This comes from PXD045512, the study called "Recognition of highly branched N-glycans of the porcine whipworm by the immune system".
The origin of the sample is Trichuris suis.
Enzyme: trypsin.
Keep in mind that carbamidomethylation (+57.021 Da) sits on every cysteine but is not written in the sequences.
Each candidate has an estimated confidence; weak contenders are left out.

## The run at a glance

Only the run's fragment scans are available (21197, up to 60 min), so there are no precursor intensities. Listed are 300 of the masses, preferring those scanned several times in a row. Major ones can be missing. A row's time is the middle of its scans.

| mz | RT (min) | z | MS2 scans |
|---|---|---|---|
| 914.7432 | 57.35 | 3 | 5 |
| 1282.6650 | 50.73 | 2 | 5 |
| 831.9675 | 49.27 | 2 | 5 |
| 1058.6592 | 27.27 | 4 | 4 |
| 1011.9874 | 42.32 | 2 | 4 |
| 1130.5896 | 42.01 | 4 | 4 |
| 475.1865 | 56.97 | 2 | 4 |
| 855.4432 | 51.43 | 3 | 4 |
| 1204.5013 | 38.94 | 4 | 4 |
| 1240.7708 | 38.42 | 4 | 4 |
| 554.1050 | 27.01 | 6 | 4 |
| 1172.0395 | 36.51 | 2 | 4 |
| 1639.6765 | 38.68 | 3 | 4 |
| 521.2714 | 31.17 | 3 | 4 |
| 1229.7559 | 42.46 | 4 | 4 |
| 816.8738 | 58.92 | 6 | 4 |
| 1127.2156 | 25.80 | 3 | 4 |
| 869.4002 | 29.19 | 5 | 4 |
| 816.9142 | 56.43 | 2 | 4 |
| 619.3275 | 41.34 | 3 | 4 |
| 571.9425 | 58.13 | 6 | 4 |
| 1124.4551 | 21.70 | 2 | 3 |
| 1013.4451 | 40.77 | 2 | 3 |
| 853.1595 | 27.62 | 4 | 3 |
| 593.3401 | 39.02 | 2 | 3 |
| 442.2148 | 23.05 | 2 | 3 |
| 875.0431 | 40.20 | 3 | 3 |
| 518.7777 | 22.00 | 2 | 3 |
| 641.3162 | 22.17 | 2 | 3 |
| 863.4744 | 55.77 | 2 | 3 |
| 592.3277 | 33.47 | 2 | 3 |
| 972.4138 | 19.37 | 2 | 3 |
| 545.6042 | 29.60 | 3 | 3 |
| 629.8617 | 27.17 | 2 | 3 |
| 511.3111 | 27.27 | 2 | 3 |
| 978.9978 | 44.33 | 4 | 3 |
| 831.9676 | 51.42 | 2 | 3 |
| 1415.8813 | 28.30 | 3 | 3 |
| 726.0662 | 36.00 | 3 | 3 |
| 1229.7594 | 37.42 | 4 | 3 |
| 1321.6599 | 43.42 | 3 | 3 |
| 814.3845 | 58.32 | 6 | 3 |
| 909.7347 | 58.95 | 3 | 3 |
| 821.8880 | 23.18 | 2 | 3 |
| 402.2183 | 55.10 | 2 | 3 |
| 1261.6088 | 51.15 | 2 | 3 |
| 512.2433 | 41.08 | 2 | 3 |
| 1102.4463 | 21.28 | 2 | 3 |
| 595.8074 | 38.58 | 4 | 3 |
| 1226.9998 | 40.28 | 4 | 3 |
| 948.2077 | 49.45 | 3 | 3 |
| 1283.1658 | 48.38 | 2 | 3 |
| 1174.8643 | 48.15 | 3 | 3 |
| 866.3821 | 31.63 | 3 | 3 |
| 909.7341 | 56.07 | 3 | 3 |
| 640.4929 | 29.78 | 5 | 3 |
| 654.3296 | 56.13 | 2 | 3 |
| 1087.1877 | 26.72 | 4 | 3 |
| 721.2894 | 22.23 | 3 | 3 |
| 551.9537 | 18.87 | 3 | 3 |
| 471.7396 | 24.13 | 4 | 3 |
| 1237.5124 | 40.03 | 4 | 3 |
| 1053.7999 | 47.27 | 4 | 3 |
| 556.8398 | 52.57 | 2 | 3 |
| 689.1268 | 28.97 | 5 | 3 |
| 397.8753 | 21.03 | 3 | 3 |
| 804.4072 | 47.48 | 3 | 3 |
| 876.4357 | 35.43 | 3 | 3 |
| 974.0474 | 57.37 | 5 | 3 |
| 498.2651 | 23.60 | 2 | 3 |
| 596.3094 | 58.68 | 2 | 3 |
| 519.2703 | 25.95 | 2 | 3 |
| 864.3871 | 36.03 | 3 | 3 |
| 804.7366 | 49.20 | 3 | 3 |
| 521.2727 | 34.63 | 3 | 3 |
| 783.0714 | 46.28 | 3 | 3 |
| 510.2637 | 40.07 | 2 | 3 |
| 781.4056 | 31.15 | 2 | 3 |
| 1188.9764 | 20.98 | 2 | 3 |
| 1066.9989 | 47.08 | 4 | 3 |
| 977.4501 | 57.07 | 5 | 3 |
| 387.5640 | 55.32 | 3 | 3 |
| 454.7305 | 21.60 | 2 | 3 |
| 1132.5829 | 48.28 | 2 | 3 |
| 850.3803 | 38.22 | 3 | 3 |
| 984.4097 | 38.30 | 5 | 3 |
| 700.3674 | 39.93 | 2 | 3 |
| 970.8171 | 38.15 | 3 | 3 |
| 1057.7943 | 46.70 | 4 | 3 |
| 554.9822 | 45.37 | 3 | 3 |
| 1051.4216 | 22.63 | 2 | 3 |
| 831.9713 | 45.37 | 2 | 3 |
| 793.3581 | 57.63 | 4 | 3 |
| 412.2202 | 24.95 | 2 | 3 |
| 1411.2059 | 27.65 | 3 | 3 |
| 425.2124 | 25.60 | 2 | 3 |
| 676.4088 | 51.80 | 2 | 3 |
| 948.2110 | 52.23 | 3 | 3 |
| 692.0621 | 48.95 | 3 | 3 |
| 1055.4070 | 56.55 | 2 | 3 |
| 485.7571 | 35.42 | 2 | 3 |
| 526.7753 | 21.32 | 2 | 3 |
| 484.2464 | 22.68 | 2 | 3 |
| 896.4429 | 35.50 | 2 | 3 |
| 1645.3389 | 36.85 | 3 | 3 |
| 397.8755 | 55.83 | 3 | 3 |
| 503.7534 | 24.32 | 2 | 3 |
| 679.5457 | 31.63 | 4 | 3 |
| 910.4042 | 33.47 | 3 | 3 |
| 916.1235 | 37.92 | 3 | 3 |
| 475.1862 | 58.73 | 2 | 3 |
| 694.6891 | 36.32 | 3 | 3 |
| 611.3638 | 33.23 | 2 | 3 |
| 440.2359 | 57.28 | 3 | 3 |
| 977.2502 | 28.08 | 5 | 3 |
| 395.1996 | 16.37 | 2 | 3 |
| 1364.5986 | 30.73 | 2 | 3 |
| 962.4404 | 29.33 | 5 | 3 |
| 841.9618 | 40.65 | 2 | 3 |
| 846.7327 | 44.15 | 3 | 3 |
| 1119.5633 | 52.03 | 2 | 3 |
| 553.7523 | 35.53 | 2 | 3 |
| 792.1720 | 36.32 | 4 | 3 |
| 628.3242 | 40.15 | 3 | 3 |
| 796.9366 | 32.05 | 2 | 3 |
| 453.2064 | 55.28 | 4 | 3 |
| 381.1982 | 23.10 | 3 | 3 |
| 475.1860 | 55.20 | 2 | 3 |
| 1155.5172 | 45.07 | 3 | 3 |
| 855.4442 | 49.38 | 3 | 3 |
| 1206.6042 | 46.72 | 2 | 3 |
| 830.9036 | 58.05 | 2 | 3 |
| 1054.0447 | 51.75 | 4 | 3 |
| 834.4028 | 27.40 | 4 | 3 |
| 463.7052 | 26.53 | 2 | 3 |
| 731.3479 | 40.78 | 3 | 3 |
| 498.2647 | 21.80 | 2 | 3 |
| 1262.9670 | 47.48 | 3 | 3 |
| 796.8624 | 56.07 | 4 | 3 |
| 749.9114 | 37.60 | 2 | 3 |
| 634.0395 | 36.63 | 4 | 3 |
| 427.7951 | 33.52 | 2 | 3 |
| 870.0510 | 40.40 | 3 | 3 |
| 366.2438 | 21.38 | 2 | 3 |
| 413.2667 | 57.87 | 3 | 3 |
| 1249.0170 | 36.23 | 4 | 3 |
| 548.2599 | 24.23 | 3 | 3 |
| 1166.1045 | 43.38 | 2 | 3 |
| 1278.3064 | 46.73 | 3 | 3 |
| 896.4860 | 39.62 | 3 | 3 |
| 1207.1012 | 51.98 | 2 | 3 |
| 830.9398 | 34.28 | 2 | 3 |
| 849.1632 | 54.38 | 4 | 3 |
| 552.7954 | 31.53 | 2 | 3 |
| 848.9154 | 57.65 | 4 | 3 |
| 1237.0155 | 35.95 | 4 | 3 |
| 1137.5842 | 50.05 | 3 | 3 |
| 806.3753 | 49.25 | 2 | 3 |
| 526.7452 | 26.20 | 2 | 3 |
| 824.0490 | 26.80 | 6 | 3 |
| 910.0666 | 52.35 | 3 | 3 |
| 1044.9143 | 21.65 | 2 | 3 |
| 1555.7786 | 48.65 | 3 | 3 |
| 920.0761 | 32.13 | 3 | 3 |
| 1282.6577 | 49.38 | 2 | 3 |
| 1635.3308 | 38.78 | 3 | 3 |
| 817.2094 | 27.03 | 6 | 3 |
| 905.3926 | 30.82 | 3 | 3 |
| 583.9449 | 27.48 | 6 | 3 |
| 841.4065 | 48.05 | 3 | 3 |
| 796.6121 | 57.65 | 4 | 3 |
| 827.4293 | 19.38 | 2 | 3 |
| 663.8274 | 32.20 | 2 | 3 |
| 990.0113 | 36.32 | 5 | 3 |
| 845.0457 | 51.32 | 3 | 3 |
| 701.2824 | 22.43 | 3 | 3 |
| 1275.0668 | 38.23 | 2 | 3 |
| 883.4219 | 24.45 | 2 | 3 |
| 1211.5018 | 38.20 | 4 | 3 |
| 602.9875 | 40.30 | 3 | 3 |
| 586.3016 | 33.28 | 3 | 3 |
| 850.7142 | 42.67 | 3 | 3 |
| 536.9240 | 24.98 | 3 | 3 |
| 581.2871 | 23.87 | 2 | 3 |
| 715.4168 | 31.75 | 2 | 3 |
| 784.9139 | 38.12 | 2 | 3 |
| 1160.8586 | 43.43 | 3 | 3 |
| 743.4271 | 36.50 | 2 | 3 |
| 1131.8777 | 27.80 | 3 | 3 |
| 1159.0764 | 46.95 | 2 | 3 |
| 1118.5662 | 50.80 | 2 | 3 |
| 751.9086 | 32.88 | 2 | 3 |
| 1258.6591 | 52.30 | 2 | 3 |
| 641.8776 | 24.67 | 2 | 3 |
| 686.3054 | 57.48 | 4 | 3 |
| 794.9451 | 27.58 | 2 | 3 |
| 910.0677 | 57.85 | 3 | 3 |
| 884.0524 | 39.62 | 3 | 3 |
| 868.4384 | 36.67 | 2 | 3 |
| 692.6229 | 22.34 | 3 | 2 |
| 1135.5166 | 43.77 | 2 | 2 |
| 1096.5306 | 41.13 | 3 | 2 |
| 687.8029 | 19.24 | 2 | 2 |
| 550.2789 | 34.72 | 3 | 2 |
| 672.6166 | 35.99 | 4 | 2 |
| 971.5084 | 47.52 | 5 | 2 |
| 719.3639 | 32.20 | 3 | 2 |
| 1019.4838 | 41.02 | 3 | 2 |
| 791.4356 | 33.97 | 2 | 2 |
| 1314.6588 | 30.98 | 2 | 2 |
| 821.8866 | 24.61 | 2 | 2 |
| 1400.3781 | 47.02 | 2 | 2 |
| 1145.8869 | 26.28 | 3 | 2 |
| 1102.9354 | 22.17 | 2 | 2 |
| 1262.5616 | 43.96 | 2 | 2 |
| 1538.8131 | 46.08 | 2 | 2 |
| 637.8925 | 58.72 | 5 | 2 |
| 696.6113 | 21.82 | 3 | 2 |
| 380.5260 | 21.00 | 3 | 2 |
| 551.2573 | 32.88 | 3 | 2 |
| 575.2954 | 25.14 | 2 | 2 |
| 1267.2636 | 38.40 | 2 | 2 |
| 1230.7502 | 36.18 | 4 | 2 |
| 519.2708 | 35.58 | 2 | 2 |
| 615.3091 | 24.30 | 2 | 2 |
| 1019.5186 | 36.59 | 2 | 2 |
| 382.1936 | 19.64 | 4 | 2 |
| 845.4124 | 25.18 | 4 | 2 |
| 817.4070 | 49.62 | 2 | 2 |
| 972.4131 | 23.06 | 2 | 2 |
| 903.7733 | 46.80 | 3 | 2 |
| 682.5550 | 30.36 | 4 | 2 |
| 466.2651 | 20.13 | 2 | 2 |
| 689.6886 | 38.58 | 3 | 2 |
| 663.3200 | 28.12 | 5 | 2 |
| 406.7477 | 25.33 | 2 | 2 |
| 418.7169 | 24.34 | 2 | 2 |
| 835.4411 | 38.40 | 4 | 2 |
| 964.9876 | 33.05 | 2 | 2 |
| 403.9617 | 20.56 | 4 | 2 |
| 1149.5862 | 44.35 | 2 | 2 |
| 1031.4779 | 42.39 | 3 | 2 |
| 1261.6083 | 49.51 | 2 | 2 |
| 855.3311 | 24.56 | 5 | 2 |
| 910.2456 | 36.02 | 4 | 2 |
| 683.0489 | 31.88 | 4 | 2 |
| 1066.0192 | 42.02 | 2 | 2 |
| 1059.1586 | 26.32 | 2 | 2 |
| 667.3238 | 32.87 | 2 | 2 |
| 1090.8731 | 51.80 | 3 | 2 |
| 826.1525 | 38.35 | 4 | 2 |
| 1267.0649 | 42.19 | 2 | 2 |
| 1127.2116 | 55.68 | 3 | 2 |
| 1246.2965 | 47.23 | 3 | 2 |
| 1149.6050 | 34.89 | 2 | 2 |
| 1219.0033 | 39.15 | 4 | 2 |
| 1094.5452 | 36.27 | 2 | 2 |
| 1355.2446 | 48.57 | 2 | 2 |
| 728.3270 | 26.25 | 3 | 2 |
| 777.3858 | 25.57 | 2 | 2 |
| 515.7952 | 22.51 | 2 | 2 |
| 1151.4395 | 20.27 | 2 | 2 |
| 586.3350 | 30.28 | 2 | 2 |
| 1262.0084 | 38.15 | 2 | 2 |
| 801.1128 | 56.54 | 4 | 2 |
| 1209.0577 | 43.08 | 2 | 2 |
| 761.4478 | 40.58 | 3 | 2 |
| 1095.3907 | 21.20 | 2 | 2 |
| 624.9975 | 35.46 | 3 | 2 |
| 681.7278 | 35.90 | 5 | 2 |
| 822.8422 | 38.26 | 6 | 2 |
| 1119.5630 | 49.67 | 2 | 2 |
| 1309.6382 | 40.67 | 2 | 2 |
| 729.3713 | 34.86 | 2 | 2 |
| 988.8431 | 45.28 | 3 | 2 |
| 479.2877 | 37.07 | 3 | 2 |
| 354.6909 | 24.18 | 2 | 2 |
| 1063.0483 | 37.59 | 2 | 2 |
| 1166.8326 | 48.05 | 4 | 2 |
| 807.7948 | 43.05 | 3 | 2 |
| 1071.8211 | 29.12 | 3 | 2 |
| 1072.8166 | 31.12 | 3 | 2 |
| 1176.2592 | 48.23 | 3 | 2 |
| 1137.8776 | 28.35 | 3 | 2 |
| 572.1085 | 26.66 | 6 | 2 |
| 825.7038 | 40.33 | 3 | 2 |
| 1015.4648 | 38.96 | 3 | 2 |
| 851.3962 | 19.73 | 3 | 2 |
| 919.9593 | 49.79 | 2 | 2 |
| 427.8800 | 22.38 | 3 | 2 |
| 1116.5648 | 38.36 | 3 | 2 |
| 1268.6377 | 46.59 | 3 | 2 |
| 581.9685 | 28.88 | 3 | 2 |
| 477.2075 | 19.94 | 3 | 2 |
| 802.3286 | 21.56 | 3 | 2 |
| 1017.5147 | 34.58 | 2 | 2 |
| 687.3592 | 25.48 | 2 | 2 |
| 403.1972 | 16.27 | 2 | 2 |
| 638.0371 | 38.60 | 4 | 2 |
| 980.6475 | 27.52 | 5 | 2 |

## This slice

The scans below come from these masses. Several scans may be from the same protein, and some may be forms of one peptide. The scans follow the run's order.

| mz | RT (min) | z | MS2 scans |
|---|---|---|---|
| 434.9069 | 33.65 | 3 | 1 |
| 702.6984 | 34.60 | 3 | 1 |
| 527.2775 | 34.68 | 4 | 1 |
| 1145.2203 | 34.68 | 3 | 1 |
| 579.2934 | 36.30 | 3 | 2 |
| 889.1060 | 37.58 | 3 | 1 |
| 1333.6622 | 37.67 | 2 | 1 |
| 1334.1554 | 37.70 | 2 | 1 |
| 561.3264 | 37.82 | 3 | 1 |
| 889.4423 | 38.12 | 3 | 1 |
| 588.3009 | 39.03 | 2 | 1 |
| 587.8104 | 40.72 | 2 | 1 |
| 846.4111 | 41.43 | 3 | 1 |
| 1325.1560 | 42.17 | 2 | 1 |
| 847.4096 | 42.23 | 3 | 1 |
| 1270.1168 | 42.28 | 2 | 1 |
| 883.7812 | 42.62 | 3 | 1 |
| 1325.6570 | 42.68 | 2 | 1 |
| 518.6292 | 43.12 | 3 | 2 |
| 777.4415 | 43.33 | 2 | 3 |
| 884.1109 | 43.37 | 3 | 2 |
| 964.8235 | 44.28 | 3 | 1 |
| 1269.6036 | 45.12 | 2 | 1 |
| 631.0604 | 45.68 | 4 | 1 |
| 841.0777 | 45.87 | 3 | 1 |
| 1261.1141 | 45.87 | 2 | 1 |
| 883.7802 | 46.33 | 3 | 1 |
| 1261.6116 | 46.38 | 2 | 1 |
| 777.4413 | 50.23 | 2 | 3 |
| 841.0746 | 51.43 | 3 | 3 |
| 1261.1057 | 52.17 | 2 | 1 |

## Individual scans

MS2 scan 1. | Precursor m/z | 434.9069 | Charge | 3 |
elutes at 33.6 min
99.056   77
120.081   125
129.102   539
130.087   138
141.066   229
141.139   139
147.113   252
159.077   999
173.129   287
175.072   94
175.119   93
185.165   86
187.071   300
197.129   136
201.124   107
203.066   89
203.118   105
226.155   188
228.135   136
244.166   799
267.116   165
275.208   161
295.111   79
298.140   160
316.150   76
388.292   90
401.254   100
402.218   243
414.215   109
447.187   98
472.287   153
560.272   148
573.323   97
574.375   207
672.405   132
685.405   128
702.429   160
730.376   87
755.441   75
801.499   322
Peptide call: DADSIVQWLKK
Confidence: high
Fragment ions:
a2: 159.077
y1-H2O: 129.102
y6: 801.499
b2: 187.071
y1: 147.113
y4: 574.375
y2: 275.208
y5: 702.429
internal DSI-H2O: 298.140
y1-NH3: 130.087
y5-NH3: 685.405
internal VQW: 414.215
y6^2+: 401.254
y3: 388.292
internal DSI: 316.150

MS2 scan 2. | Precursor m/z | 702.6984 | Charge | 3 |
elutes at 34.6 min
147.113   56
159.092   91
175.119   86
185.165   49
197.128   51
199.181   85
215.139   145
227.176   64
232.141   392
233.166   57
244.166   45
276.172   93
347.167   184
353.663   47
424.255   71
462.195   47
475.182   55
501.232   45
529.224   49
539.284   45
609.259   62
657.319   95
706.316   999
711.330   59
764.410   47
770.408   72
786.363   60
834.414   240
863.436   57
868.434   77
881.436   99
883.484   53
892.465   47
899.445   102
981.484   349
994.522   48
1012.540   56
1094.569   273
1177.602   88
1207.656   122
Peptide call: ELKADGDGIILFKPFDDGR
Confidence: high
Fragment ions:
y6: 706.316
y2: 232.141
y8: 981.484
y9: 1094.569
y7: 834.414
y3: 347.167
a2: 215.139
y10: 1207.656
b9: 899.445
b9-H2O: 881.436
internal FK: 276.172
y1: 175.119
internal II-CO: 199.181
y16^2+: 868.434
b4-H2O: 424.255
internal II: 227.176
y5: 609.259
b8: 786.363
b7-H2O: 711.330
b10: 1012.540
internal PFDD: 475.182
b10-H2O: 994.522
y6^2+: 353.663
y4: 462.195
b5-H2O: 539.284

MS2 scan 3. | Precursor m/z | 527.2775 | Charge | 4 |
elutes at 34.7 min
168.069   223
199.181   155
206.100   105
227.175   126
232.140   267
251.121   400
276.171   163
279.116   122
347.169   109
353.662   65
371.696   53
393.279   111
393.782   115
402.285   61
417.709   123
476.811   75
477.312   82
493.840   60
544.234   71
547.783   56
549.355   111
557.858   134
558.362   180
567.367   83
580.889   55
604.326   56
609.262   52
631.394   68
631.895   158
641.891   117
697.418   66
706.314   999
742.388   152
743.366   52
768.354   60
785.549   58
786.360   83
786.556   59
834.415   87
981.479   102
The same neutral mass as scan 2, in a different charge state and at about the same time. Shared peaks include scan 2's b8, y2, y3, y5, y6, y6^2+, y7 and y8.
Peptide call: ELKADGDGIILFKPFDDGR
Confidence: high
Fragment ions:
y6: 706.314
y2: 232.140
y7^2+: 417.709
y3: 347.169
y8: 981.479
y7: 834.415
b8: 786.360
y6^2+: 353.662
b8-H2O: 768.354
y9^2+: 547.783
y10^2+: 604.326
y5: 609.262

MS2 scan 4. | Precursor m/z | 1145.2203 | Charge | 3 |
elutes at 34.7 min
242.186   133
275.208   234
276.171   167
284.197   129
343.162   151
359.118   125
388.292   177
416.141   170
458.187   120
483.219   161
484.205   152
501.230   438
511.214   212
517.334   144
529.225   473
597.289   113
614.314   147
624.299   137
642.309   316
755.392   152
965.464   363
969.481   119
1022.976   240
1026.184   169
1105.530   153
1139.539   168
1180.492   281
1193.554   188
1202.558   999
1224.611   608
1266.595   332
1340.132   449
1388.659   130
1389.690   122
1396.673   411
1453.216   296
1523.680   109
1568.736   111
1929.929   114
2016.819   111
Peptide call: ADGDGIILFKPFDDGRETFDGEYQTEELKK
Confidence: fairly high
Fragment ions:
y20^2+: 1202.558
y10: 1224.611
b6: 529.225
y22^2+: 1340.132
a6: 501.230
y23^2+: 1396.673
y16^2+: 965.464
y21^2+: 1266.595
b7: 642.309
y24^2+: 1453.216
y17^2+: 1022.976
y2: 275.208
b6-H2O: 511.214
y20-H2O^2+: 1193.554
y3: 388.292
b5: 416.141
parent-NH3^3+: 1139.539
internal FK: 276.171
b20^2+: 1105.530
b8: 755.392
internal GDGI: 343.162
a7: 614.314
y4: 517.334
b7-H2O: 624.299
internal LK: 242.186
internal GII: 284.197
b4: 359.118
y16: 1929.929
b27^2+: 1523.680

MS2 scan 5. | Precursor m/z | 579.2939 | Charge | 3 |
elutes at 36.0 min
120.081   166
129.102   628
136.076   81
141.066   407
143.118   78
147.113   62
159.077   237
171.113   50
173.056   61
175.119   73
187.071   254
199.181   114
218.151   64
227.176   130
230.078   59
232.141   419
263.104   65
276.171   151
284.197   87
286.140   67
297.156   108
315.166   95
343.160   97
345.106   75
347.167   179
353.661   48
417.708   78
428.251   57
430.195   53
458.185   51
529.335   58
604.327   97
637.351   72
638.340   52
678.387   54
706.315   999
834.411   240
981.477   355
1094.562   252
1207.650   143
Against scan 2, this peptide measures about 370.21 Da lighter. Shared peaks include scan 2's y2, y3, y6, y6^2+, y7, y8, y9 and y10.
Peptide call: ADGDGIILFKPFDDGR
Confidence: high
Fragment ions:
y6: 706.315
y2: 232.141
y8: 981.477
b2: 187.071
y9: 1094.562
y7: 834.411
a2: 159.077
y3: 347.167
imm(F): 120.081
internal FK: 276.171
y10: 1207.650
internal II: 227.176
internal II-CO: 199.181
internal GDGI: 343.160
y10^2+: 604.327
internal GII: 284.197
internal GI-CO: 143.118
y7^2+: 417.708
internal DGDG: 345.106
y1: 175.119
internal DGI: 286.140
internal FD: 263.104
internal DG: 173.056
internal GDG: 230.078
internal GI: 171.113
y6^2+: 353.661

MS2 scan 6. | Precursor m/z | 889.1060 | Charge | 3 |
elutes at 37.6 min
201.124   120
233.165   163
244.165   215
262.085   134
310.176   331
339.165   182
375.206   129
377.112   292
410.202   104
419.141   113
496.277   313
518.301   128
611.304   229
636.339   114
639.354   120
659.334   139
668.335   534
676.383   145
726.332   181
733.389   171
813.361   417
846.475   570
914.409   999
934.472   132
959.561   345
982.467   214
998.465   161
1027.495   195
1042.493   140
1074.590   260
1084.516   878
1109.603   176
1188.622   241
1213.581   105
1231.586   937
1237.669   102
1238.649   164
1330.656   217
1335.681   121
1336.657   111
Peptide call: KFLESAGLIDNM(+15.99)VFGITSDDSVYK
Confidence: high
Fragment ions:
y8: 914.409
y11: 1231.586
y10: 1084.516
b8: 846.475
b12^2+: 668.335
y7: 813.361
b9: 959.561
y2: 310.176
y4: 496.277
internal DNM(+15.99): 377.112
b10: 1074.590
b11: 1188.622
y5: 611.304
y12: 1330.656
y9: 1027.495
y6: 726.332
b7: 733.389
internal NM(+15.99): 262.085
b4: 518.301
internal TSDD: 419.141
y11-H2O: 1213.581

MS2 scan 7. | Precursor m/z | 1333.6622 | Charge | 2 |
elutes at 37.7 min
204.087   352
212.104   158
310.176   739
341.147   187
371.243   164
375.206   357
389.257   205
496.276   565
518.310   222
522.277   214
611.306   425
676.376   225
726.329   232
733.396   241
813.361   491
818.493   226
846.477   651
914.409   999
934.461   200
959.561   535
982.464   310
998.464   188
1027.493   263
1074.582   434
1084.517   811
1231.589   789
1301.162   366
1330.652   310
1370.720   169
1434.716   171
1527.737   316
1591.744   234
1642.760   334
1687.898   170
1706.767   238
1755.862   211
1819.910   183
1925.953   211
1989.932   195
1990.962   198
Peptide call: KFLESAGLIDNM(+15.99)VFGITSDDSVYK as its M+1 isotope
Confidence: high
Fragment ions:
y8: 914.409
y10: 1084.517
y11: 1231.589
y2: 310.176
b8: 846.477
y4: 496.276
b9: 959.561
y7: 813.361
b10: 1074.582
y5: 611.306
parent-CH4SO^2+: 1301.162
y15-CH4SO: 1642.760
y14-CH4SO: 1527.737
y12: 1330.652
y9: 1027.493
b7: 733.396
y15: 1706.767
y14: 1591.744
y6: 726.329
b6: 676.376
y18-CH4SO: 1925.953
b3: 389.257
y18: 1989.932
b13: 1434.716
b16-CH4SO: 1687.898
b3-H2O: 371.243

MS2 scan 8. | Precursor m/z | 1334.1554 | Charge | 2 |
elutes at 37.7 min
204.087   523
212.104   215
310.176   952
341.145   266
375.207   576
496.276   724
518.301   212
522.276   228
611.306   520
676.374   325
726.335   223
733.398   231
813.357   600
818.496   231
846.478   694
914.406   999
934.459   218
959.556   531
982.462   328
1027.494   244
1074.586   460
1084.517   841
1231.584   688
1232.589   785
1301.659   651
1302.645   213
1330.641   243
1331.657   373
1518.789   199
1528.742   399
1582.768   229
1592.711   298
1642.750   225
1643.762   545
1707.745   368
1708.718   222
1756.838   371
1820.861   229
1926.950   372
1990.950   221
Peptide call: KFLESAGLIDN(+0.98)M(+15.99)VFGITSDDSVYK as its M+1 isotope
Confidence: fairly high
Fragment ions:
y8: 914.406
y2: 310.176
y10: 1084.517
y11 13C: 1232.589
y4: 496.276
b8: 846.478
y11: 1231.584
parent-CH4SO^2+: 1301.659
y7: 813.357
b9: 959.556
y5: 611.306
b10: 1074.586
y16-CH4SO: 1756.838
y15: 1707.745
b6: 676.374
y14: 1592.711
y9: 1027.494
y12: 1330.641
b7: 733.398
b14: 1582.768
y16: 1820.861
y6: 726.335
y18: 1990.950
b4: 518.301
b14-CH4SO: 1518.789

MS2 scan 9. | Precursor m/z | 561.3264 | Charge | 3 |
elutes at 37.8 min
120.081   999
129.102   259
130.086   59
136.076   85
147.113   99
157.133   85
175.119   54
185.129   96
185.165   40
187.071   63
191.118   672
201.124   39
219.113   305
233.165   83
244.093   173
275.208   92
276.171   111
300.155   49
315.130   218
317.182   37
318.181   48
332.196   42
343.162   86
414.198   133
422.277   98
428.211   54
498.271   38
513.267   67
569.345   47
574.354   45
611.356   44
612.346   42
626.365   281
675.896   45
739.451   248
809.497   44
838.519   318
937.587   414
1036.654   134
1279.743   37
Peptide call: AFIADQVVVIGFFKK
Confidence: high
Fragment ions:
imm(F): 120.081
a2: 191.118
y8: 937.587
y7: 838.519
b2: 219.113
y5: 626.365
y1-H2O: 129.102
y6: 739.451
internal ADQ: 315.130
internal DQ: 244.093
y9: 1036.654
internal ADQV: 414.198
internal FK: 276.171
y1: 147.113
y3: 422.277
internal IA: 185.129
y2: 275.208
internal DQV: 343.162
internal IA-CO: 157.133
internal AD: 187.071
y1-NH3: 130.086
internal IADQ: 428.211
internal IAD: 300.155
internal IGF: 318.181
y4: 569.345
y12^2+: 675.896
b3: 332.196
y11: 1279.743

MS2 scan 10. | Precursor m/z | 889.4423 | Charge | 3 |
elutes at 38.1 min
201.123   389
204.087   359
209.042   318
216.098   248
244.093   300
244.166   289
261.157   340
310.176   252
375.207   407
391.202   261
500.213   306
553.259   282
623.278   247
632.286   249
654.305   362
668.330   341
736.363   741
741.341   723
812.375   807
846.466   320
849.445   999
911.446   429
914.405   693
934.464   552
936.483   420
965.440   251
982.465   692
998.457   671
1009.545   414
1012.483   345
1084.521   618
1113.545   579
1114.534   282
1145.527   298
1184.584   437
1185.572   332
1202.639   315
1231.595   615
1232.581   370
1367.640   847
Peptide call: KFLESAGLIDNM(+15.99)VFGITSDDSVYK as its M+1 isotope
Confidence: fairly high
Fragment ions:
y8: 914.405
y10: 1084.521
y11: 1231.595
b12^2+: 668.330
b8: 846.466
y2: 310.176

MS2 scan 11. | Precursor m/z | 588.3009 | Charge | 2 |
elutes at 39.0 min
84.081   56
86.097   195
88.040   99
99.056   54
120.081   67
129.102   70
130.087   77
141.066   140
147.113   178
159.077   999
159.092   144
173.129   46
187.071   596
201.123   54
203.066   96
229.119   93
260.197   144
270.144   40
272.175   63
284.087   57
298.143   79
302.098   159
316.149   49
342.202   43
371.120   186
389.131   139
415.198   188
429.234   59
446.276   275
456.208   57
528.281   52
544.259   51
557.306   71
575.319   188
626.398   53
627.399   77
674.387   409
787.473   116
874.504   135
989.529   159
Relative to scan 1, the neutral mass is about 127.11 Da lighter. Shared peaks include that scan's b2 and y1. Shifted by that mass: that scan's y5 to 575.319 (y4 here), y6 to 674.387 (y5 here).
Peptide call: DADSIVQ(+0.98)WLK
Confidence: high
Fragment ions:
a2: 159.077
b2: 187.071
y5: 674.387
y3: 446.276
imm(L/I): 86.097
y4: 575.319
internal VQ(+0.98)W: 415.198
b4-H2O: 371.120
y1: 147.113
b3: 302.098
y8: 989.529
imm(W): 159.092
y2: 260.197
b4: 389.131
y7: 874.504
y6: 787.473
a1: 88.040
internal DS: 203.066
internal VQ(+0.98): 229.119
internal DSI-H2O: 298.143
y1-NH3: 130.087
y4-H2O: 557.306
y1-H2O: 129.102
internal SIVQ(+0.98): 429.234
b3-H2O: 284.087
imm(K-NH3): 84.081
internal SI: 201.123
internal IVQ(+0.98)W: 528.281
internal DSI: 316.149
internal SI-CO: 173.129
internal IVQ(+0.98): 342.202

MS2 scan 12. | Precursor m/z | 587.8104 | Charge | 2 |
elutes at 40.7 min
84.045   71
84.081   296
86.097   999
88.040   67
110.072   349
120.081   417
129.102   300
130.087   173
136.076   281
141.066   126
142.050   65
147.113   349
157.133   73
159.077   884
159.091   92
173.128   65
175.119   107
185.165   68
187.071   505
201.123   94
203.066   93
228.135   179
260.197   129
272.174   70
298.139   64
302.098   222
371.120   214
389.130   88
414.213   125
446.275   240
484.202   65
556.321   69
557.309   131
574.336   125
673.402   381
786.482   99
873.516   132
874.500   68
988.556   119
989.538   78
Against scan 11, the neutral mass is about 0.98 Da lighter. Recurring here: scan 11's b2, b3, b4, y1, y2 and y3. Shifted by that mass: scan 11's y4 to 574.336, y5 to 673.402, y6 to 786.482, y7 to 873.516, y8 to 988.556.
Peptide call: DADSIVQWLK
Confidence: high
Fragment ions:
imm(L/I): 86.097
a2: 159.077
b2: 187.071
y5: 673.402
y1: 147.113
y1-H2O: 129.102
imm(K-NH3): 84.081
y3: 446.275
b3: 302.098
b4-H2O: 371.120
internal VQ: 228.135
y1-NH3: 130.087
y7: 873.516
y4-NH3: 557.309
y2: 260.197
y4: 574.336
internal VQW: 414.213
y8: 988.556
y6: 786.482
internal SI: 201.123
internal DS: 203.066
imm(W): 159.091
b4: 389.130
imm(Q-NH3): 84.045
y4-H2O: 556.321
a1: 88.040
internal SI-CO: 173.128
b5-H2O: 484.202

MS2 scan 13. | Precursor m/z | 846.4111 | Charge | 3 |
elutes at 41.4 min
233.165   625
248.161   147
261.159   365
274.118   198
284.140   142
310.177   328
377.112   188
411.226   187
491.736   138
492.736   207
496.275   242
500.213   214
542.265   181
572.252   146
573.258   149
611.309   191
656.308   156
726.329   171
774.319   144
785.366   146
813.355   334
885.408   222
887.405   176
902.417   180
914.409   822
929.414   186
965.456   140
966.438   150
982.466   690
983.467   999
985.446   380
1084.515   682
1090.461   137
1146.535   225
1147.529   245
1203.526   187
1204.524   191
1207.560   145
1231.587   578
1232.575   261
Compared with scan 6, this peptide measures about 128.08 Da lighter. Shared peaks include that scan's y2, y4, y5, y6, y7, y8, y10 and y11.
Peptide call: FLESAGLIDNM(+15.99)VFGITSDDSVYK
Confidence: fairly high
Fragment ions:
y8: 914.409
y10: 1084.515
a2: 233.165
y11: 1231.587
b2: 261.159
y7: 813.355
y2: 310.177
y4: 496.275
y5: 611.309
internal DNM(+15.99): 377.112
y6: 726.329
b11: 1207.560

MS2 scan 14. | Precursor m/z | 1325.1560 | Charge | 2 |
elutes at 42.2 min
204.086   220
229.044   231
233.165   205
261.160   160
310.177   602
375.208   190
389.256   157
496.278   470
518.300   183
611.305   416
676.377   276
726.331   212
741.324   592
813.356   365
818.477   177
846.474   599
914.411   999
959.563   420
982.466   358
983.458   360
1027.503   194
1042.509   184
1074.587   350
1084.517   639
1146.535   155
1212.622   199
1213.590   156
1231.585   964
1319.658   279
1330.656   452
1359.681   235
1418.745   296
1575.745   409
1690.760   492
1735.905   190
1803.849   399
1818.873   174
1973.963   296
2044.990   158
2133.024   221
Compared with scan 6, this peptide measures about 16.00 Da lighter. Recurring here: that scan's y5, y6, y7, y8, y9, y10, y11 and y12.
Peptide call: KFLESAGLIDNMVFGITSDDSVYK
Confidence: high
Fragment ions:
y8: 914.411
y11: 1231.585
y10: 1084.517
y2: 310.177
b8: 846.474
y15: 1690.760
y4: 496.278
y12: 1330.656
b9: 959.563
y5: 611.305
y14: 1575.745
y16: 1803.849
y7: 813.356
b10: 1074.587
b13: 1418.745
y18: 1973.963
b12: 1319.658
b6: 676.377
y6: 726.331
internal FL-CO: 233.165
y9: 1027.503
b16: 1735.905
b4: 518.300
a8: 818.477
internal FL: 261.160
y19: 2044.990
b3: 389.256
y11-H2O: 1213.590

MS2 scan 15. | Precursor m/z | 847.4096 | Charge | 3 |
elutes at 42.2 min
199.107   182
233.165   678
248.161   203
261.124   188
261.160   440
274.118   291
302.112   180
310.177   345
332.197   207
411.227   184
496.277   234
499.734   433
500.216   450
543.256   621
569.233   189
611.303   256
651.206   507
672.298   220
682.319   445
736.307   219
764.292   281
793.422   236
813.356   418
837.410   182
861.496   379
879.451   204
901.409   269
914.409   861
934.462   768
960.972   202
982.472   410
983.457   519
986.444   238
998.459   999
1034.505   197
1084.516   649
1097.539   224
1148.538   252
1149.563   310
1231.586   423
Peptide call: FLESAGLIDNM(+15.99)VFGITSDDSVYK as its M+3 isotope
Confidence: medium
Alternatives: FLESAGLIDN(+0.98)M(+15.99)VFGITSDDSVYK as its M+2 isotope - very low
The extra dalton could be deamidation or an isotope peak.
Fragment ions (best match):
y8: 914.409
a2: 233.165
y10: 1084.516
b2: 261.160
y11: 1231.586
y7: 813.356
y2: 310.177
y5: 611.303
y4: 496.277

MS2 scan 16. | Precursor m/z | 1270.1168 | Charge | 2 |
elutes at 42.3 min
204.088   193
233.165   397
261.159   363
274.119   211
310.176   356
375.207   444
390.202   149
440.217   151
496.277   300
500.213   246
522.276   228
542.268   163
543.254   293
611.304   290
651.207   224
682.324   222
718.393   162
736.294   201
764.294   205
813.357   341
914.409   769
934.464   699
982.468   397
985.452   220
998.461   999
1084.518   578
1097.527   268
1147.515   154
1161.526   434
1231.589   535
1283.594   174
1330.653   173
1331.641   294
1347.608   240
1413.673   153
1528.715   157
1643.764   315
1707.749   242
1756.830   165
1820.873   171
Peptide call: FLESAGLIDNM(+15.99)VFGITSDDSVYK as its M+2 isotope
Confidence: low
Alternatives: FLESAGLIDN(+0.98)M(+15.99)VFGITSDDSVYK as its M+1 isotope - very low
The extra dalton could be deamidation or an isotope peak.
Fragment ions (best match):
y8: 914.409
y10: 1084.518
y11: 1231.589
a2: 233.165
b2: 261.159
y2: 310.176
y7: 813.357
y4: 496.277
y5: 611.304
y12: 1330.653
b3: 390.202

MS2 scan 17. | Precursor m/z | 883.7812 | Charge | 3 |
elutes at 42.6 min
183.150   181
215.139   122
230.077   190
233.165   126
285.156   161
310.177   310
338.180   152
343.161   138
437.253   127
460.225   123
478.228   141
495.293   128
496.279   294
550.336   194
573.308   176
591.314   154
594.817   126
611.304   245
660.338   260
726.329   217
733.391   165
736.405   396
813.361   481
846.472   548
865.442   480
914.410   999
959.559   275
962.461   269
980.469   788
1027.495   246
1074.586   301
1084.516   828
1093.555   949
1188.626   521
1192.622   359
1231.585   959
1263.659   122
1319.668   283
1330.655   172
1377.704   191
Same neutral mass as scan 14, at another charge and at about the same time. Recurring here: that scan's y5, y6, y7, y8, y9, y10, y11 and y12.
Peptide call: KFLESAGLIDNMVFGITSDDSVYK
Confidence: fairly high
Fragment ions:
y8: 914.410
y11: 1231.585
y10: 1084.516
b8: 846.472
b11: 1188.626
y7: 813.361
y2: 310.177
b10: 1074.586
y4: 496.279
b12: 1319.668
b9: 959.559
b12^2+: 660.338
y9: 1027.495
y5: 611.304
y6: 726.329
internal DN: 230.077
y12: 1330.655
b7: 733.391
internal IDN: 343.161
b11^2+: 594.817
internal IT: 215.139

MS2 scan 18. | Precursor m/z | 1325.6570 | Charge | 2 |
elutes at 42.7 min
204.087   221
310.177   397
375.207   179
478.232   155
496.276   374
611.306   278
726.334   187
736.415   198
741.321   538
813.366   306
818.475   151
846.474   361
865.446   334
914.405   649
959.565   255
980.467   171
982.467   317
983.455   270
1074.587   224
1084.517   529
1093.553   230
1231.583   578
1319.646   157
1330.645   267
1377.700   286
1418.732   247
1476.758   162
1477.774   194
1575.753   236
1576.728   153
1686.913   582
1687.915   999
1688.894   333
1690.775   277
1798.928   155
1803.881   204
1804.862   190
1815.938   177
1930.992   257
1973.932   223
Peptide call: KFLESAGLIDNMVFGITSDDSVYK as its M+1 isotope
Confidence: high
Fragment ions:
y8: 914.405
y11: 1231.583
y10: 1084.517
y2: 310.177
y4: 496.276
b8: 846.474
y7: 813.366
y5: 611.306
y15: 1690.775
y12: 1330.645
b9: 959.565
b13: 1418.732
y14: 1575.753
b10: 1074.587
y18: 1973.932
y16: 1803.881
y6: 726.334
b12: 1319.646
a8: 818.475

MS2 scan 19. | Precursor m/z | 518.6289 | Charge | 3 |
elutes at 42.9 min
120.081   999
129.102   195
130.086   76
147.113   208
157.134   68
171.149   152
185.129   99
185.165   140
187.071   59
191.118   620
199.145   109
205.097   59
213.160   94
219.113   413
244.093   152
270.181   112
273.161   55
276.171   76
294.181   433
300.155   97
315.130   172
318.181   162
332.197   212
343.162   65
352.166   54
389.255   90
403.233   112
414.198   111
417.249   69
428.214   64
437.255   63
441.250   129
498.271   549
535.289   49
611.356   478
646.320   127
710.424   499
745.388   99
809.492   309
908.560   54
Compared with scan 9, this peptide measures about 128.09 Da lighter. The peaks in common include that scan's b2, b3 and y1. Shifted by that mass: scan 9's y3 to 294.181 (y2 here), y4 to 441.250 (y3 here), y5 to 498.271 (y4 here), y6 to 611.356 (y5 here), y7 to 710.424 (y6 here).
Peptide call: AFIADQVVVIGFFK
Confidence: high
Fragment ions:
imm(F): 120.081
a2: 191.118
y4: 498.271
y6: 710.424
y5: 611.356
y2: 294.181
b2: 219.113
y7: 809.492
b3: 332.197
y1: 147.113
y1-H2O: 129.102
internal ADQ: 315.130
internal IGF: 318.181
internal DQ: 244.093
internal VV-CO: 171.149
internal VI-CO: 185.165
y3: 441.250
b6: 646.320
internal VIG: 270.181
b4: 403.233
internal ADQV: 414.198
internal VV: 199.145
b7: 745.388
internal IA: 185.129
internal IAD: 300.155
internal VI: 213.160
y1-NH3: 130.086
y2-H2O: 276.171
internal VIGF: 417.249
internal IA-CO: 157.134
internal DQV: 343.162
internal IADQ: 428.214
internal GF: 205.097
internal AD: 187.071
internal GFF: 352.166
y8: 908.560

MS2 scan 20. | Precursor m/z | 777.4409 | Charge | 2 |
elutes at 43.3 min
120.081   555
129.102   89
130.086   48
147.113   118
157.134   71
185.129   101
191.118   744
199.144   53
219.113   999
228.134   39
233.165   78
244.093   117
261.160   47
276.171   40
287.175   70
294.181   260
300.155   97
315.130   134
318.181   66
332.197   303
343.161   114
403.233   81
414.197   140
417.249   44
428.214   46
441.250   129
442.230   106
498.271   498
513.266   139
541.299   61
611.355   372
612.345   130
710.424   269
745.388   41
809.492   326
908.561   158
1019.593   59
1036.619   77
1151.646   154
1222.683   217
Same neutral mass as scan 19, at another charge and at about the same time. Shared peaks include scan 19's y1, y2, y3, y4, y5, y6, y7 and y8.
Peptide call: AFIADQVVVIGFFK
Confidence: high
Fragment ions:
b2: 219.113
a2: 191.118
imm(F): 120.081
y4: 498.271
y5: 611.355
y7: 809.492
b3: 332.197
y6: 710.424
y2: 294.181
y11: 1222.683
y8: 908.561
y10: 1151.646
internal ADQV: 414.197
internal ADQ: 315.130
y3: 441.250
y1: 147.113
internal DQ: 244.093
internal DQV: 343.161
internal DQVV: 442.230
internal IA: 185.129
internal IAD: 300.155
y1-H2O: 129.102
b4: 403.233
internal FI-CO: 233.165
y9: 1036.619
internal IA-CO: 157.134
internal IGF: 318.181
y9-NH3: 1019.593
internal VV: 199.144
y1-NH3: 130.086
internal FI: 261.160
internal IADQ: 428.214
internal VIGF: 417.249
b7: 745.388
y2-H2O: 276.171
internal QV: 228.134

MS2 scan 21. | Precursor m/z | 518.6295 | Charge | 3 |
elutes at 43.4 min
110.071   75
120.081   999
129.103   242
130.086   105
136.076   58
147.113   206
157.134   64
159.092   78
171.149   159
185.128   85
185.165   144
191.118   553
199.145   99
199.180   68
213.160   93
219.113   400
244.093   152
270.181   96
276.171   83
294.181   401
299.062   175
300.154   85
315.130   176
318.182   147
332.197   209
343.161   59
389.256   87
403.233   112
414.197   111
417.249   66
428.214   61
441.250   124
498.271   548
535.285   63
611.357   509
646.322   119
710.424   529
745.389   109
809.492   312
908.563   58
The same neutral mass as scan 20, at another charge and at about the same time. Recurring here: that scan's y1, y2, y3, y4, y5, y6, y7 and y8.
Peptide call: AFIADQVVVIGFFK
Confidence: high
Fragment ions:
imm(F): 120.081
a2: 191.118
y4: 498.271
y6: 710.424
y5: 611.357
y2: 294.181
b2: 219.113
y7: 809.492
y1-H2O: 129.103
b3: 332.197
y1: 147.113
internal ADQ: 315.130
internal VV-CO: 171.149
internal DQ: 244.093
internal IGF: 318.182
internal VI-CO: 185.165
y3: 441.250
b6: 646.322
b4: 403.233
internal ADQV: 414.197
b7: 745.389
y1-NH3: 130.086
internal VV: 199.145
internal VIG: 270.181
internal VI: 213.160
internal IAD: 300.154
internal IA: 185.128
y2-H2O: 276.171
internal VIGF: 417.249
internal IA-CO: 157.134
internal IADQ: 428.214
internal DQV: 343.161
y8: 908.563

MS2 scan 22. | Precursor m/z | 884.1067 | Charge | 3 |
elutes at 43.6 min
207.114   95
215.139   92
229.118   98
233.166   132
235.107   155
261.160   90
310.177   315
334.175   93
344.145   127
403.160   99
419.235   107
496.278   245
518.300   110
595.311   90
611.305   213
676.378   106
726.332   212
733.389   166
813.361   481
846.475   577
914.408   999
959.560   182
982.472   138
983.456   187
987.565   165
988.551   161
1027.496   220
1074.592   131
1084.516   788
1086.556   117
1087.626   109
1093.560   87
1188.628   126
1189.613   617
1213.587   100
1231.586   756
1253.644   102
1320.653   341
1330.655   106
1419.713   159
Compared with scan 17, the neutral mass is about 0.98 Da heavier. The peaks in common include scan 17's y5, y6, y7, y8, y9, y10, y11 and y12. Shifted by that mass, divided by the ion's charge: that scan's b11 to 1189.613, b11^2+ to 595.311, b12 to 1320.653.
Peptide call: KFLESAGLIDN(+0.98)MVFGITSDDSVYK
Confidence: high
Fragment ions:
y8: 914.408
y10: 1084.516
y11: 1231.586
b11: 1189.613
b8: 846.475
y7: 813.361
b12: 1320.653
y2: 310.177
y4: 496.278
y9: 1027.496
y5: 611.305
y6: 726.332
b9: 959.560
b7: 733.389
b13: 1419.713
internal FL-CO: 233.166
b10: 1074.592
internal IDN(+0.98): 344.145
b4: 518.300
y12: 1330.655
y11-H2O: 1213.587
internal ID: 229.118
internal IT: 215.139
internal FL: 261.160
b11^2+: 595.311

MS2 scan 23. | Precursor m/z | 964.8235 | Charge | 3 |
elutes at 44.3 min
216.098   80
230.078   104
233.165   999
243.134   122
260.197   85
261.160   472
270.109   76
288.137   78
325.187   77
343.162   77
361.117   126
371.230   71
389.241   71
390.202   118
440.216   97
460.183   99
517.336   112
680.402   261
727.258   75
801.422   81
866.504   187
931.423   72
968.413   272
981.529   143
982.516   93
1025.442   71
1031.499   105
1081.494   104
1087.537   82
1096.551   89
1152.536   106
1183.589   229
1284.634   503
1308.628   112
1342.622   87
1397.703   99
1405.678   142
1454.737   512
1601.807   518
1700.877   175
Peptide call: FLESAGLIDNMVFGITSDDSVYKELK as its M+1 isotope
Confidence: high
Fragment ions:
a2: 233.165
y14: 1601.807
y13: 1454.737
y11: 1284.634
b2: 261.160
y5: 680.402
y10: 1183.589
y7: 866.504
y15: 1700.877
y8: 981.529
internal DNM: 361.117
internal LE: 243.134
b3: 390.202
y4: 517.336
internal DN: 230.078
internal DNMV: 460.183
y12: 1397.703
y9: 1096.551
y2: 260.197
y19^2+: 1087.537
internal SAG: 216.098
internal IDN: 343.162
y3: 389.241
y3-H2O: 371.230

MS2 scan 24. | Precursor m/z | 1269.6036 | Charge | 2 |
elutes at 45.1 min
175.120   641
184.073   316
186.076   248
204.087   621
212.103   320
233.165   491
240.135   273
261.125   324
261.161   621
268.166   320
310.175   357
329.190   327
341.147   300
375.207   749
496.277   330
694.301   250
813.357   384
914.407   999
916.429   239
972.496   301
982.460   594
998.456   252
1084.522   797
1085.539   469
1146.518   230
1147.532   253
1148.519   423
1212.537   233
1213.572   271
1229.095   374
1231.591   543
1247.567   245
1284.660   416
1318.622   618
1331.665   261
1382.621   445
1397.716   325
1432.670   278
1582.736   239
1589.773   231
Relative to scan 13, the neutral mass is about 0.98 Da heavier. Recurring here: scan 13's b2, y2, y4, y7, y8, y10 and y11.
Peptide call: FLESAGLIDN(+0.98)M(+15.99)VFGITSDDSVYK
Confidence: medium
Alternatives: FLESAGLIDNM(+15.99)VFGITSDDSVYK as its M+1 isotope - very low
The extra dalton could be deamidation or an isotope peak.
Fragment ions (best match):
y8: 914.407
y10: 1084.522
b2: 261.161
y11: 1231.591
a2: 233.165
y7: 813.357
y2: 310.175
y4: 496.277
y11-H2O: 1213.572

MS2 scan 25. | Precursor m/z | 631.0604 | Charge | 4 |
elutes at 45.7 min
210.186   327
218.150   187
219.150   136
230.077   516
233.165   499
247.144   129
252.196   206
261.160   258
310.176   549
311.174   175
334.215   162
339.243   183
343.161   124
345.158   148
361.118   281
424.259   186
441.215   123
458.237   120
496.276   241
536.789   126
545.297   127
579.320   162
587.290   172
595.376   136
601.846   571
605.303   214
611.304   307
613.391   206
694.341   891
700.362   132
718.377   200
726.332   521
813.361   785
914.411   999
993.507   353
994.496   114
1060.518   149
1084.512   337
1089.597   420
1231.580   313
Relative to scan 13, this peptide measures about 16.00 Da lighter. Shared peaks include that scan's y2, y4, y5, y6, y7, y8, y10 and y11.
Peptide call: FLESAGLIDNMVFGITSDDSVYK
Confidence: high
Fragment ions:
y8: 914.411
y7: 813.361
y2: 310.176
y6: 726.332
internal DN: 230.077
a2: 233.165
y10: 1084.512
y11: 1231.580
y5: 611.304
internal DNM: 361.118
b2: 261.160
y4: 496.276
b7: 718.377
internal NMV: 345.158
internal VF-CO: 219.150
b7-H2O: 700.362
internal VF: 247.144
internal IDN: 343.161

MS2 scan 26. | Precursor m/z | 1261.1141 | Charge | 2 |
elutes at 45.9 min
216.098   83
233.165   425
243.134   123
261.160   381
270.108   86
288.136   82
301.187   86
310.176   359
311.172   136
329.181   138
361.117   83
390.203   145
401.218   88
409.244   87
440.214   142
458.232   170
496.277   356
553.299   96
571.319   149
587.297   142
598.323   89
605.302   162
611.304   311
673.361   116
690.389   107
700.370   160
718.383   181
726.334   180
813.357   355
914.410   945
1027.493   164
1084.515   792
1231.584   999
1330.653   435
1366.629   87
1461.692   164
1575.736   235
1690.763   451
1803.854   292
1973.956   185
The same neutral mass as scan 25, in a different charge state and at about the same time. Shared peaks include that scan's y2, y4, y5, y6, y7, y8, y10 and y11.
Peptide call: FLESAGLIDNMVFGITSDDSVYK
Confidence: high
Fragment ions:
y11: 1231.584
y8: 914.410
y10: 1084.515
y15: 1690.763
y12: 1330.653
a2: 233.165
b2: 261.160
y2: 310.176
y4: 496.277
y7: 813.357
y5: 611.304
y16: 1803.854
y14: 1575.736
y18: 1973.956
b7: 718.383
y6: 726.334
y9: 1027.493
y13: 1461.692
b7-H2O: 700.370
b3: 390.203
internal SAGL: 329.181
internal LE: 243.134
y3: 409.244
internal DNM: 361.117
internal SAG: 216.098

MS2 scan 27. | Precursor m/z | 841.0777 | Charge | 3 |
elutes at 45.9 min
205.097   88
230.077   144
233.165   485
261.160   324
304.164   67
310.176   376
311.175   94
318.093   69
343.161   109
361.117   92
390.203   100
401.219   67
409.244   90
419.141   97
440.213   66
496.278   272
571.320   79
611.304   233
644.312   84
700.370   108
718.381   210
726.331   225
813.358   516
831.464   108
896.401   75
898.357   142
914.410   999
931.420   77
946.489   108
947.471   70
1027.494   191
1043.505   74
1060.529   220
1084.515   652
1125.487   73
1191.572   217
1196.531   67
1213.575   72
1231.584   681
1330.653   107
Same neutral mass as scan 25, at another charge and at about the same time. Recurring here: scan 25's y2, y4, y5, y6, y7, y8, y10 and y11.
Peptide call: FLESAGLIDNMVFGITSDDSVYK
Confidence: high
Fragment ions:
y8: 914.410
y11: 1231.584
y10: 1084.515
y7: 813.358
a2: 233.165
y2: 310.176
b2: 261.160
y4: 496.278
y5: 611.304
y6: 726.331
b10: 1060.529
b11: 1191.572
b7: 718.381
y9: 1027.494
internal DN: 230.077
internal IDN: 343.161
b7-H2O: 700.370
b8: 831.464
b9: 946.489
y12: 1330.653
b3: 390.203
internal TSDD: 419.141
internal DNM: 361.117
y3: 409.244
internal FG: 205.097
y8-H2O: 896.401
b10-NH3: 1043.505
y11-H2O: 1213.575
internal SDD: 318.093
internal VFG: 304.164

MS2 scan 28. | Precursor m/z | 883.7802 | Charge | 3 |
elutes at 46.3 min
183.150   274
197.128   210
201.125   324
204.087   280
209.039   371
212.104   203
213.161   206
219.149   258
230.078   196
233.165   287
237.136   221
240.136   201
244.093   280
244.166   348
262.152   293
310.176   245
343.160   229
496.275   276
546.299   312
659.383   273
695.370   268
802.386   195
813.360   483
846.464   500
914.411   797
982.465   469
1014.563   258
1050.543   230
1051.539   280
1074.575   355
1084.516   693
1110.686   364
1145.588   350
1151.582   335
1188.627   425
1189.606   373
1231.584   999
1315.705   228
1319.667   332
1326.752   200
The same precursor as scan 17, but 4 min later. Recurring here: scan 17's b11, b12, y2, y4, y7, y8, y10 and y11.
Peptide call: KFLESAGLIDNMVFGITSDDSVYK
Confidence: fairly high
Fragment ions:
y11: 1231.584
y8: 914.411
y10: 1084.516
b8: 846.464
y7: 813.360
b11: 1188.627
b10: 1074.575
b12: 1319.667
y4: 496.275
y2: 310.176
internal IDN: 343.160

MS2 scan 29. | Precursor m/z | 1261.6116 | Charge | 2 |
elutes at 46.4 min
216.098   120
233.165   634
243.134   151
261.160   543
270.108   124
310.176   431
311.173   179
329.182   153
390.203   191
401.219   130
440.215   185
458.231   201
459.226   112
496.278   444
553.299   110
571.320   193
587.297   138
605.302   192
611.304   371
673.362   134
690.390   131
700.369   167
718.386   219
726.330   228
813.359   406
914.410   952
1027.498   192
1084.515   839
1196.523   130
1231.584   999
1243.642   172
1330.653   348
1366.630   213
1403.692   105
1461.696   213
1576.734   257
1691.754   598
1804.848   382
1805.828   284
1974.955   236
Against scan 26, this peptide measures about 0.99 Da heavier. The peaks in common include scan 26's y6, y7, y8, y9, y10, y11, y12 and y13. Moved by the same mass: that scan's y14 to 1576.734, y15 to 1691.754, y16 to 1804.848, y18 to 1974.955.
Peptide call: FLESAGLIDN(+0.98)MVFGITSDDSVYK
Confidence: high
Fragment ions:
y11: 1231.584
y8: 914.410
y10: 1084.515
a2: 233.165
y15: 1691.754
b2: 261.160
y4: 496.278
y2: 310.176
y7: 813.359
y16: 1804.848
y5: 611.304
y12: 1330.653
y14: 1576.734
y18: 1974.955
y6: 726.330
y13: 1461.696
y9: 1027.498
b3: 390.203
b7-H2O: 700.369
internal SAGL: 329.182
internal LE: 243.134
internal SAG: 216.098
b4-H2O: 459.226

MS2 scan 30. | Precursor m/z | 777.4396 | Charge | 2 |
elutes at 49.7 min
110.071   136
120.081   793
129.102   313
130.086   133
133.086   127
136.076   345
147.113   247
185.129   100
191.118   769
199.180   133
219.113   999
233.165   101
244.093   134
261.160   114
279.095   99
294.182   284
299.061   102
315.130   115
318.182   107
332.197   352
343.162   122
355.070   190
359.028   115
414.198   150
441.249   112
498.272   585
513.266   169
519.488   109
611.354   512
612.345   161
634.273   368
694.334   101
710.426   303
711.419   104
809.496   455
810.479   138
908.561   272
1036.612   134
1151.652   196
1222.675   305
The same neutral mass as scan 19, at another charge, but 7 min later. Shared peaks include scan 19's y1, y2, y3, y4, y5, y6, y7 and y8.
Peptide call: AFIADQVVVIGFFK
Confidence: high
Fragment ions:
b2: 219.113
imm(F): 120.081
a2: 191.118
y4: 498.272
y5: 611.354
y7: 809.496
b3: 332.197
y1-H2O: 129.102
y11: 1222.675
y6: 710.426
y2: 294.182
y8: 908.561
y1: 147.113
y10: 1151.652
internal ADQV: 414.198
internal DQ: 244.093
y9: 1036.612
y1-NH3: 130.086
internal DQV: 343.162
internal ADQ: 315.130
internal FI: 261.160
y3: 441.249
internal IGF: 318.182
internal FI-CO: 233.165
internal IA: 185.129

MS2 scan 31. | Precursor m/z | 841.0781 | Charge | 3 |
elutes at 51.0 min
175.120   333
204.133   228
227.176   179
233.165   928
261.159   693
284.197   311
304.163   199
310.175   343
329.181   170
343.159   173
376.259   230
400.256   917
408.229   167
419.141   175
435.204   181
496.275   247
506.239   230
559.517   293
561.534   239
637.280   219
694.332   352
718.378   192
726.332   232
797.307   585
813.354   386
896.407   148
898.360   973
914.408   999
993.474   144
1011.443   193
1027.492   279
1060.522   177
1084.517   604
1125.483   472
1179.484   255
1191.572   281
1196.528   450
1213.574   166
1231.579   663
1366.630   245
Same neutral mass as scan 25, in a different charge state, but 5 min later. Shared peaks include that scan's b7, y2, y4, y6, y7, y8, y10 and y11.
Peptide call: FLESAGLIDNMVFGITSDDSVYK
Confidence: high
Fragment ions:
y8: 914.408
a2: 233.165
b2: 261.159
y11: 1231.579
y10: 1084.517
y7: 813.354
y2: 310.175
internal GLI: 284.197
b11: 1191.572
y9: 1027.492
y4: 496.275
y6: 726.332
b7: 718.378
internal LI: 227.176
b10: 1060.522
internal TSDD: 419.141
internal IDN: 343.159
internal SAGL: 329.181
y11-H2O: 1213.574
y8-H2O: 896.407
Probably co-isolated: FLFYGAGEASIGIANLTCMAMER (3+, m/z 841.41): y1 175.120, y2 304.163, b3 408.229, y3 435.204, y4 506.239, y5 637.280, y6 797.307, y7 898.360, y8 1011.443, y9 1125.483, y12 1366.630

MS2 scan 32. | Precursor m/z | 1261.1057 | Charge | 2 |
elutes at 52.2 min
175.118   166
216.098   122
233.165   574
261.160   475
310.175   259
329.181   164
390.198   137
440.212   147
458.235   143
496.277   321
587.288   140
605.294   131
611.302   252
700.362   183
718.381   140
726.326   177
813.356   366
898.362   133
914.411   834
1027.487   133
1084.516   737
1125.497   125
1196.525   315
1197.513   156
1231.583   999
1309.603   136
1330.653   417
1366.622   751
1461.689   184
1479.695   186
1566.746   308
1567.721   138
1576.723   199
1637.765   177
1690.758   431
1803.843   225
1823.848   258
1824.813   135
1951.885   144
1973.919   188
The same neutral mass as scan 27, in a different charge state, but 6 min later. Shared peaks include that scan's y5, y6, y7, y8, y9, y10, y11 and y12.
Peptide call: FLESAGLIDNMVFGITSDDSVYK
Confidence: fairly high
Fragment ions:
y11: 1231.583
y8: 914.411
y10: 1084.516
a2: 233.165
b2: 261.160
y15: 1690.758
y12: 1330.653
y7: 813.356
y4: 496.277
y2: 310.175
y5: 611.302
y16: 1803.843
y18: 1973.919
y13: 1461.689
b7-H2O: 700.362
y6: 726.326
internal SAGL: 329.181
b6-H2O: 587.288
b7: 718.381
b3: 390.198
y9: 1027.487
b6: 605.294
internal SAG: 216.098
Probably co-isolated: FLFYGAGEASIGIANLTCMAMER (2+, m/z 1261.60): y1 175.118, y10 1196.525, y11 1309.603, y12 1366.622, y14 1566.746, y17 1823.848

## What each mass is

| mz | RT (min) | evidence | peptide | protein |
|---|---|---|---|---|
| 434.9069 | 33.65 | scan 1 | DADSIVQWLKK | Protein disulfide-isomerase (A0A085N2H7) |
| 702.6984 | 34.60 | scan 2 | ELKADGDGIILFKPFDDGR | Protein disulfide-isomerase (A0A085N2H7) |
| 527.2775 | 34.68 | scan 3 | ELKADGDGIILFKPFDDGR | Protein disulfide-isomerase (A0A085N2H7) |
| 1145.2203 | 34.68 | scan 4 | ADGDGIILFKPFDDGRETFDGEYQTEELKK | Protein disulfide-isomerase (A0A085N2H7) |
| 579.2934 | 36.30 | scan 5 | ADGDGIILFKPFDDGR | Protein disulfide-isomerase (A0A085N2H7) |
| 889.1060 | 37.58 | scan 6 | KFLESAGLIDNM(+15.99)VFGITSDDSVYK | Protein disulfide-isomerase (A0A085N2H7) |
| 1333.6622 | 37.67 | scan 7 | KFLESAGLIDNM(+15.99)VFGITSDDSVYK as its M+1 isotope | Protein disulfide-isomerase (A0A085N2H7) |
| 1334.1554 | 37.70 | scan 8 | KFLESAGLIDN(+0.98)M(+15.99)VFGITSDDSVYK as its M+1 isotope | Protein disulfide-isomerase (A0A085N2H7) |
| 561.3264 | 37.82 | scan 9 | AFIADQVVVIGFFKK | Protein disulfide-isomerase (A0A085N2H7) |
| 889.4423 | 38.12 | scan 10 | KFLESAGLIDNM(+15.99)VFGITSDDSVYK as its M+1 isotope | Protein disulfide-isomerase (A0A085N2H7) |
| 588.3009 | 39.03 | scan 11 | DADSIVQ(+0.98)WLK | Protein disulfide-isomerase (A0A085N2H7) |
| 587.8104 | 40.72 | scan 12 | DADSIVQWLK | Protein disulfide-isomerase (A0A085N2H7) |
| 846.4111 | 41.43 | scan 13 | FLESAGLIDNM(+15.99)VFGITSDDSVYK | Protein disulfide-isomerase (A0A085N2H7) |
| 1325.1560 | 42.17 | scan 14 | KFLESAGLIDNMVFGITSDDSVYK | Protein disulfide-isomerase (A0A085N2H7) |
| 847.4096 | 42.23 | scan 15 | FLESAGLIDNM(+15.99)VFGITSDDSVYK as its M+3 isotope (uncertain) | Protein disulfide-isomerase (A0A085N2H7) |
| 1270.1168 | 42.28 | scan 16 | FLESAGLIDNM(+15.99)VFGITSDDSVYK as its M+2 isotope (uncertain) | Protein disulfide-isomerase (A0A085N2H7) |
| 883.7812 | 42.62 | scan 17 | KFLESAGLIDNMVFGITSDDSVYK | Protein disulfide-isomerase (A0A085N2H7) |
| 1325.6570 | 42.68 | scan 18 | KFLESAGLIDNMVFGITSDDSVYK as its M+1 isotope | Protein disulfide-isomerase (A0A085N2H7) |
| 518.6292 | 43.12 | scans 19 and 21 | AFIADQVVVIGFFK | Protein disulfide-isomerase (A0A085N2H7) |
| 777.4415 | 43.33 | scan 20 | AFIADQVVVIGFFK | Protein disulfide-isomerase (A0A085N2H7) |
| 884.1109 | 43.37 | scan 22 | KFLESAGLIDN(+0.98)MVFGITSDDSVYK | Protein disulfide-isomerase (A0A085N2H7) |
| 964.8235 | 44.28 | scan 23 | FLESAGLIDNMVFGITSDDSVYKELK as its M+1 isotope | Protein disulfide-isomerase (A0A085N2H7) |
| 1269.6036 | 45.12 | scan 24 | FLESAGLIDN(+0.98)M(+15.99)VFGITSDDSVYK (uncertain) | Protein disulfide-isomerase (A0A085N2H7) |
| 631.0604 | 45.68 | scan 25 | FLESAGLIDNMVFGITSDDSVYK | Protein disulfide-isomerase (A0A085N2H7) |
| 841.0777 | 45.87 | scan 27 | FLESAGLIDNMVFGITSDDSVYK | Protein disulfide-isomerase (A0A085N2H7) |
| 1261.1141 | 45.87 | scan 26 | FLESAGLIDNMVFGITSDDSVYK | Protein disulfide-isomerase (A0A085N2H7) |
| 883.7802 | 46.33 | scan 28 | KFLESAGLIDNMVFGITSDDSVYK | Protein disulfide-isomerase (A0A085N2H7) |
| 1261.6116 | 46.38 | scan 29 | FLESAGLIDN(+0.98)MVFGITSDDSVYK | Protein disulfide-isomerase (A0A085N2H7) |
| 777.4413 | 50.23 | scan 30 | AFIADQVVVIGFFK | Protein disulfide-isomerase (A0A085N2H7) |
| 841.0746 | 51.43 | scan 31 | FLESAGLIDNMVFGITSDDSVYK | Protein disulfide-isomerase (A0A085N2H7) |
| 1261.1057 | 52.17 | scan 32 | FLESAGLIDNMVFGITSDDSVYK | Protein disulfide-isomerase (A0A085N2H7) |

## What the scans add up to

- Scans 1, 2, 3, 4, 5, 6, 7, 8, 9, 10, 11, 12, 13, 14, 15, 16, 17, 18, 19, 20, 21, 22, 23, 24, 25, 26, 27, 28, 29, 30, 31 and 32: 10 peptides of Protein disulfide-isomerase (M513_06612, A0A085N2H7). These scans cover residues 118-128, 145-159 and 167-223 of its 490 residues.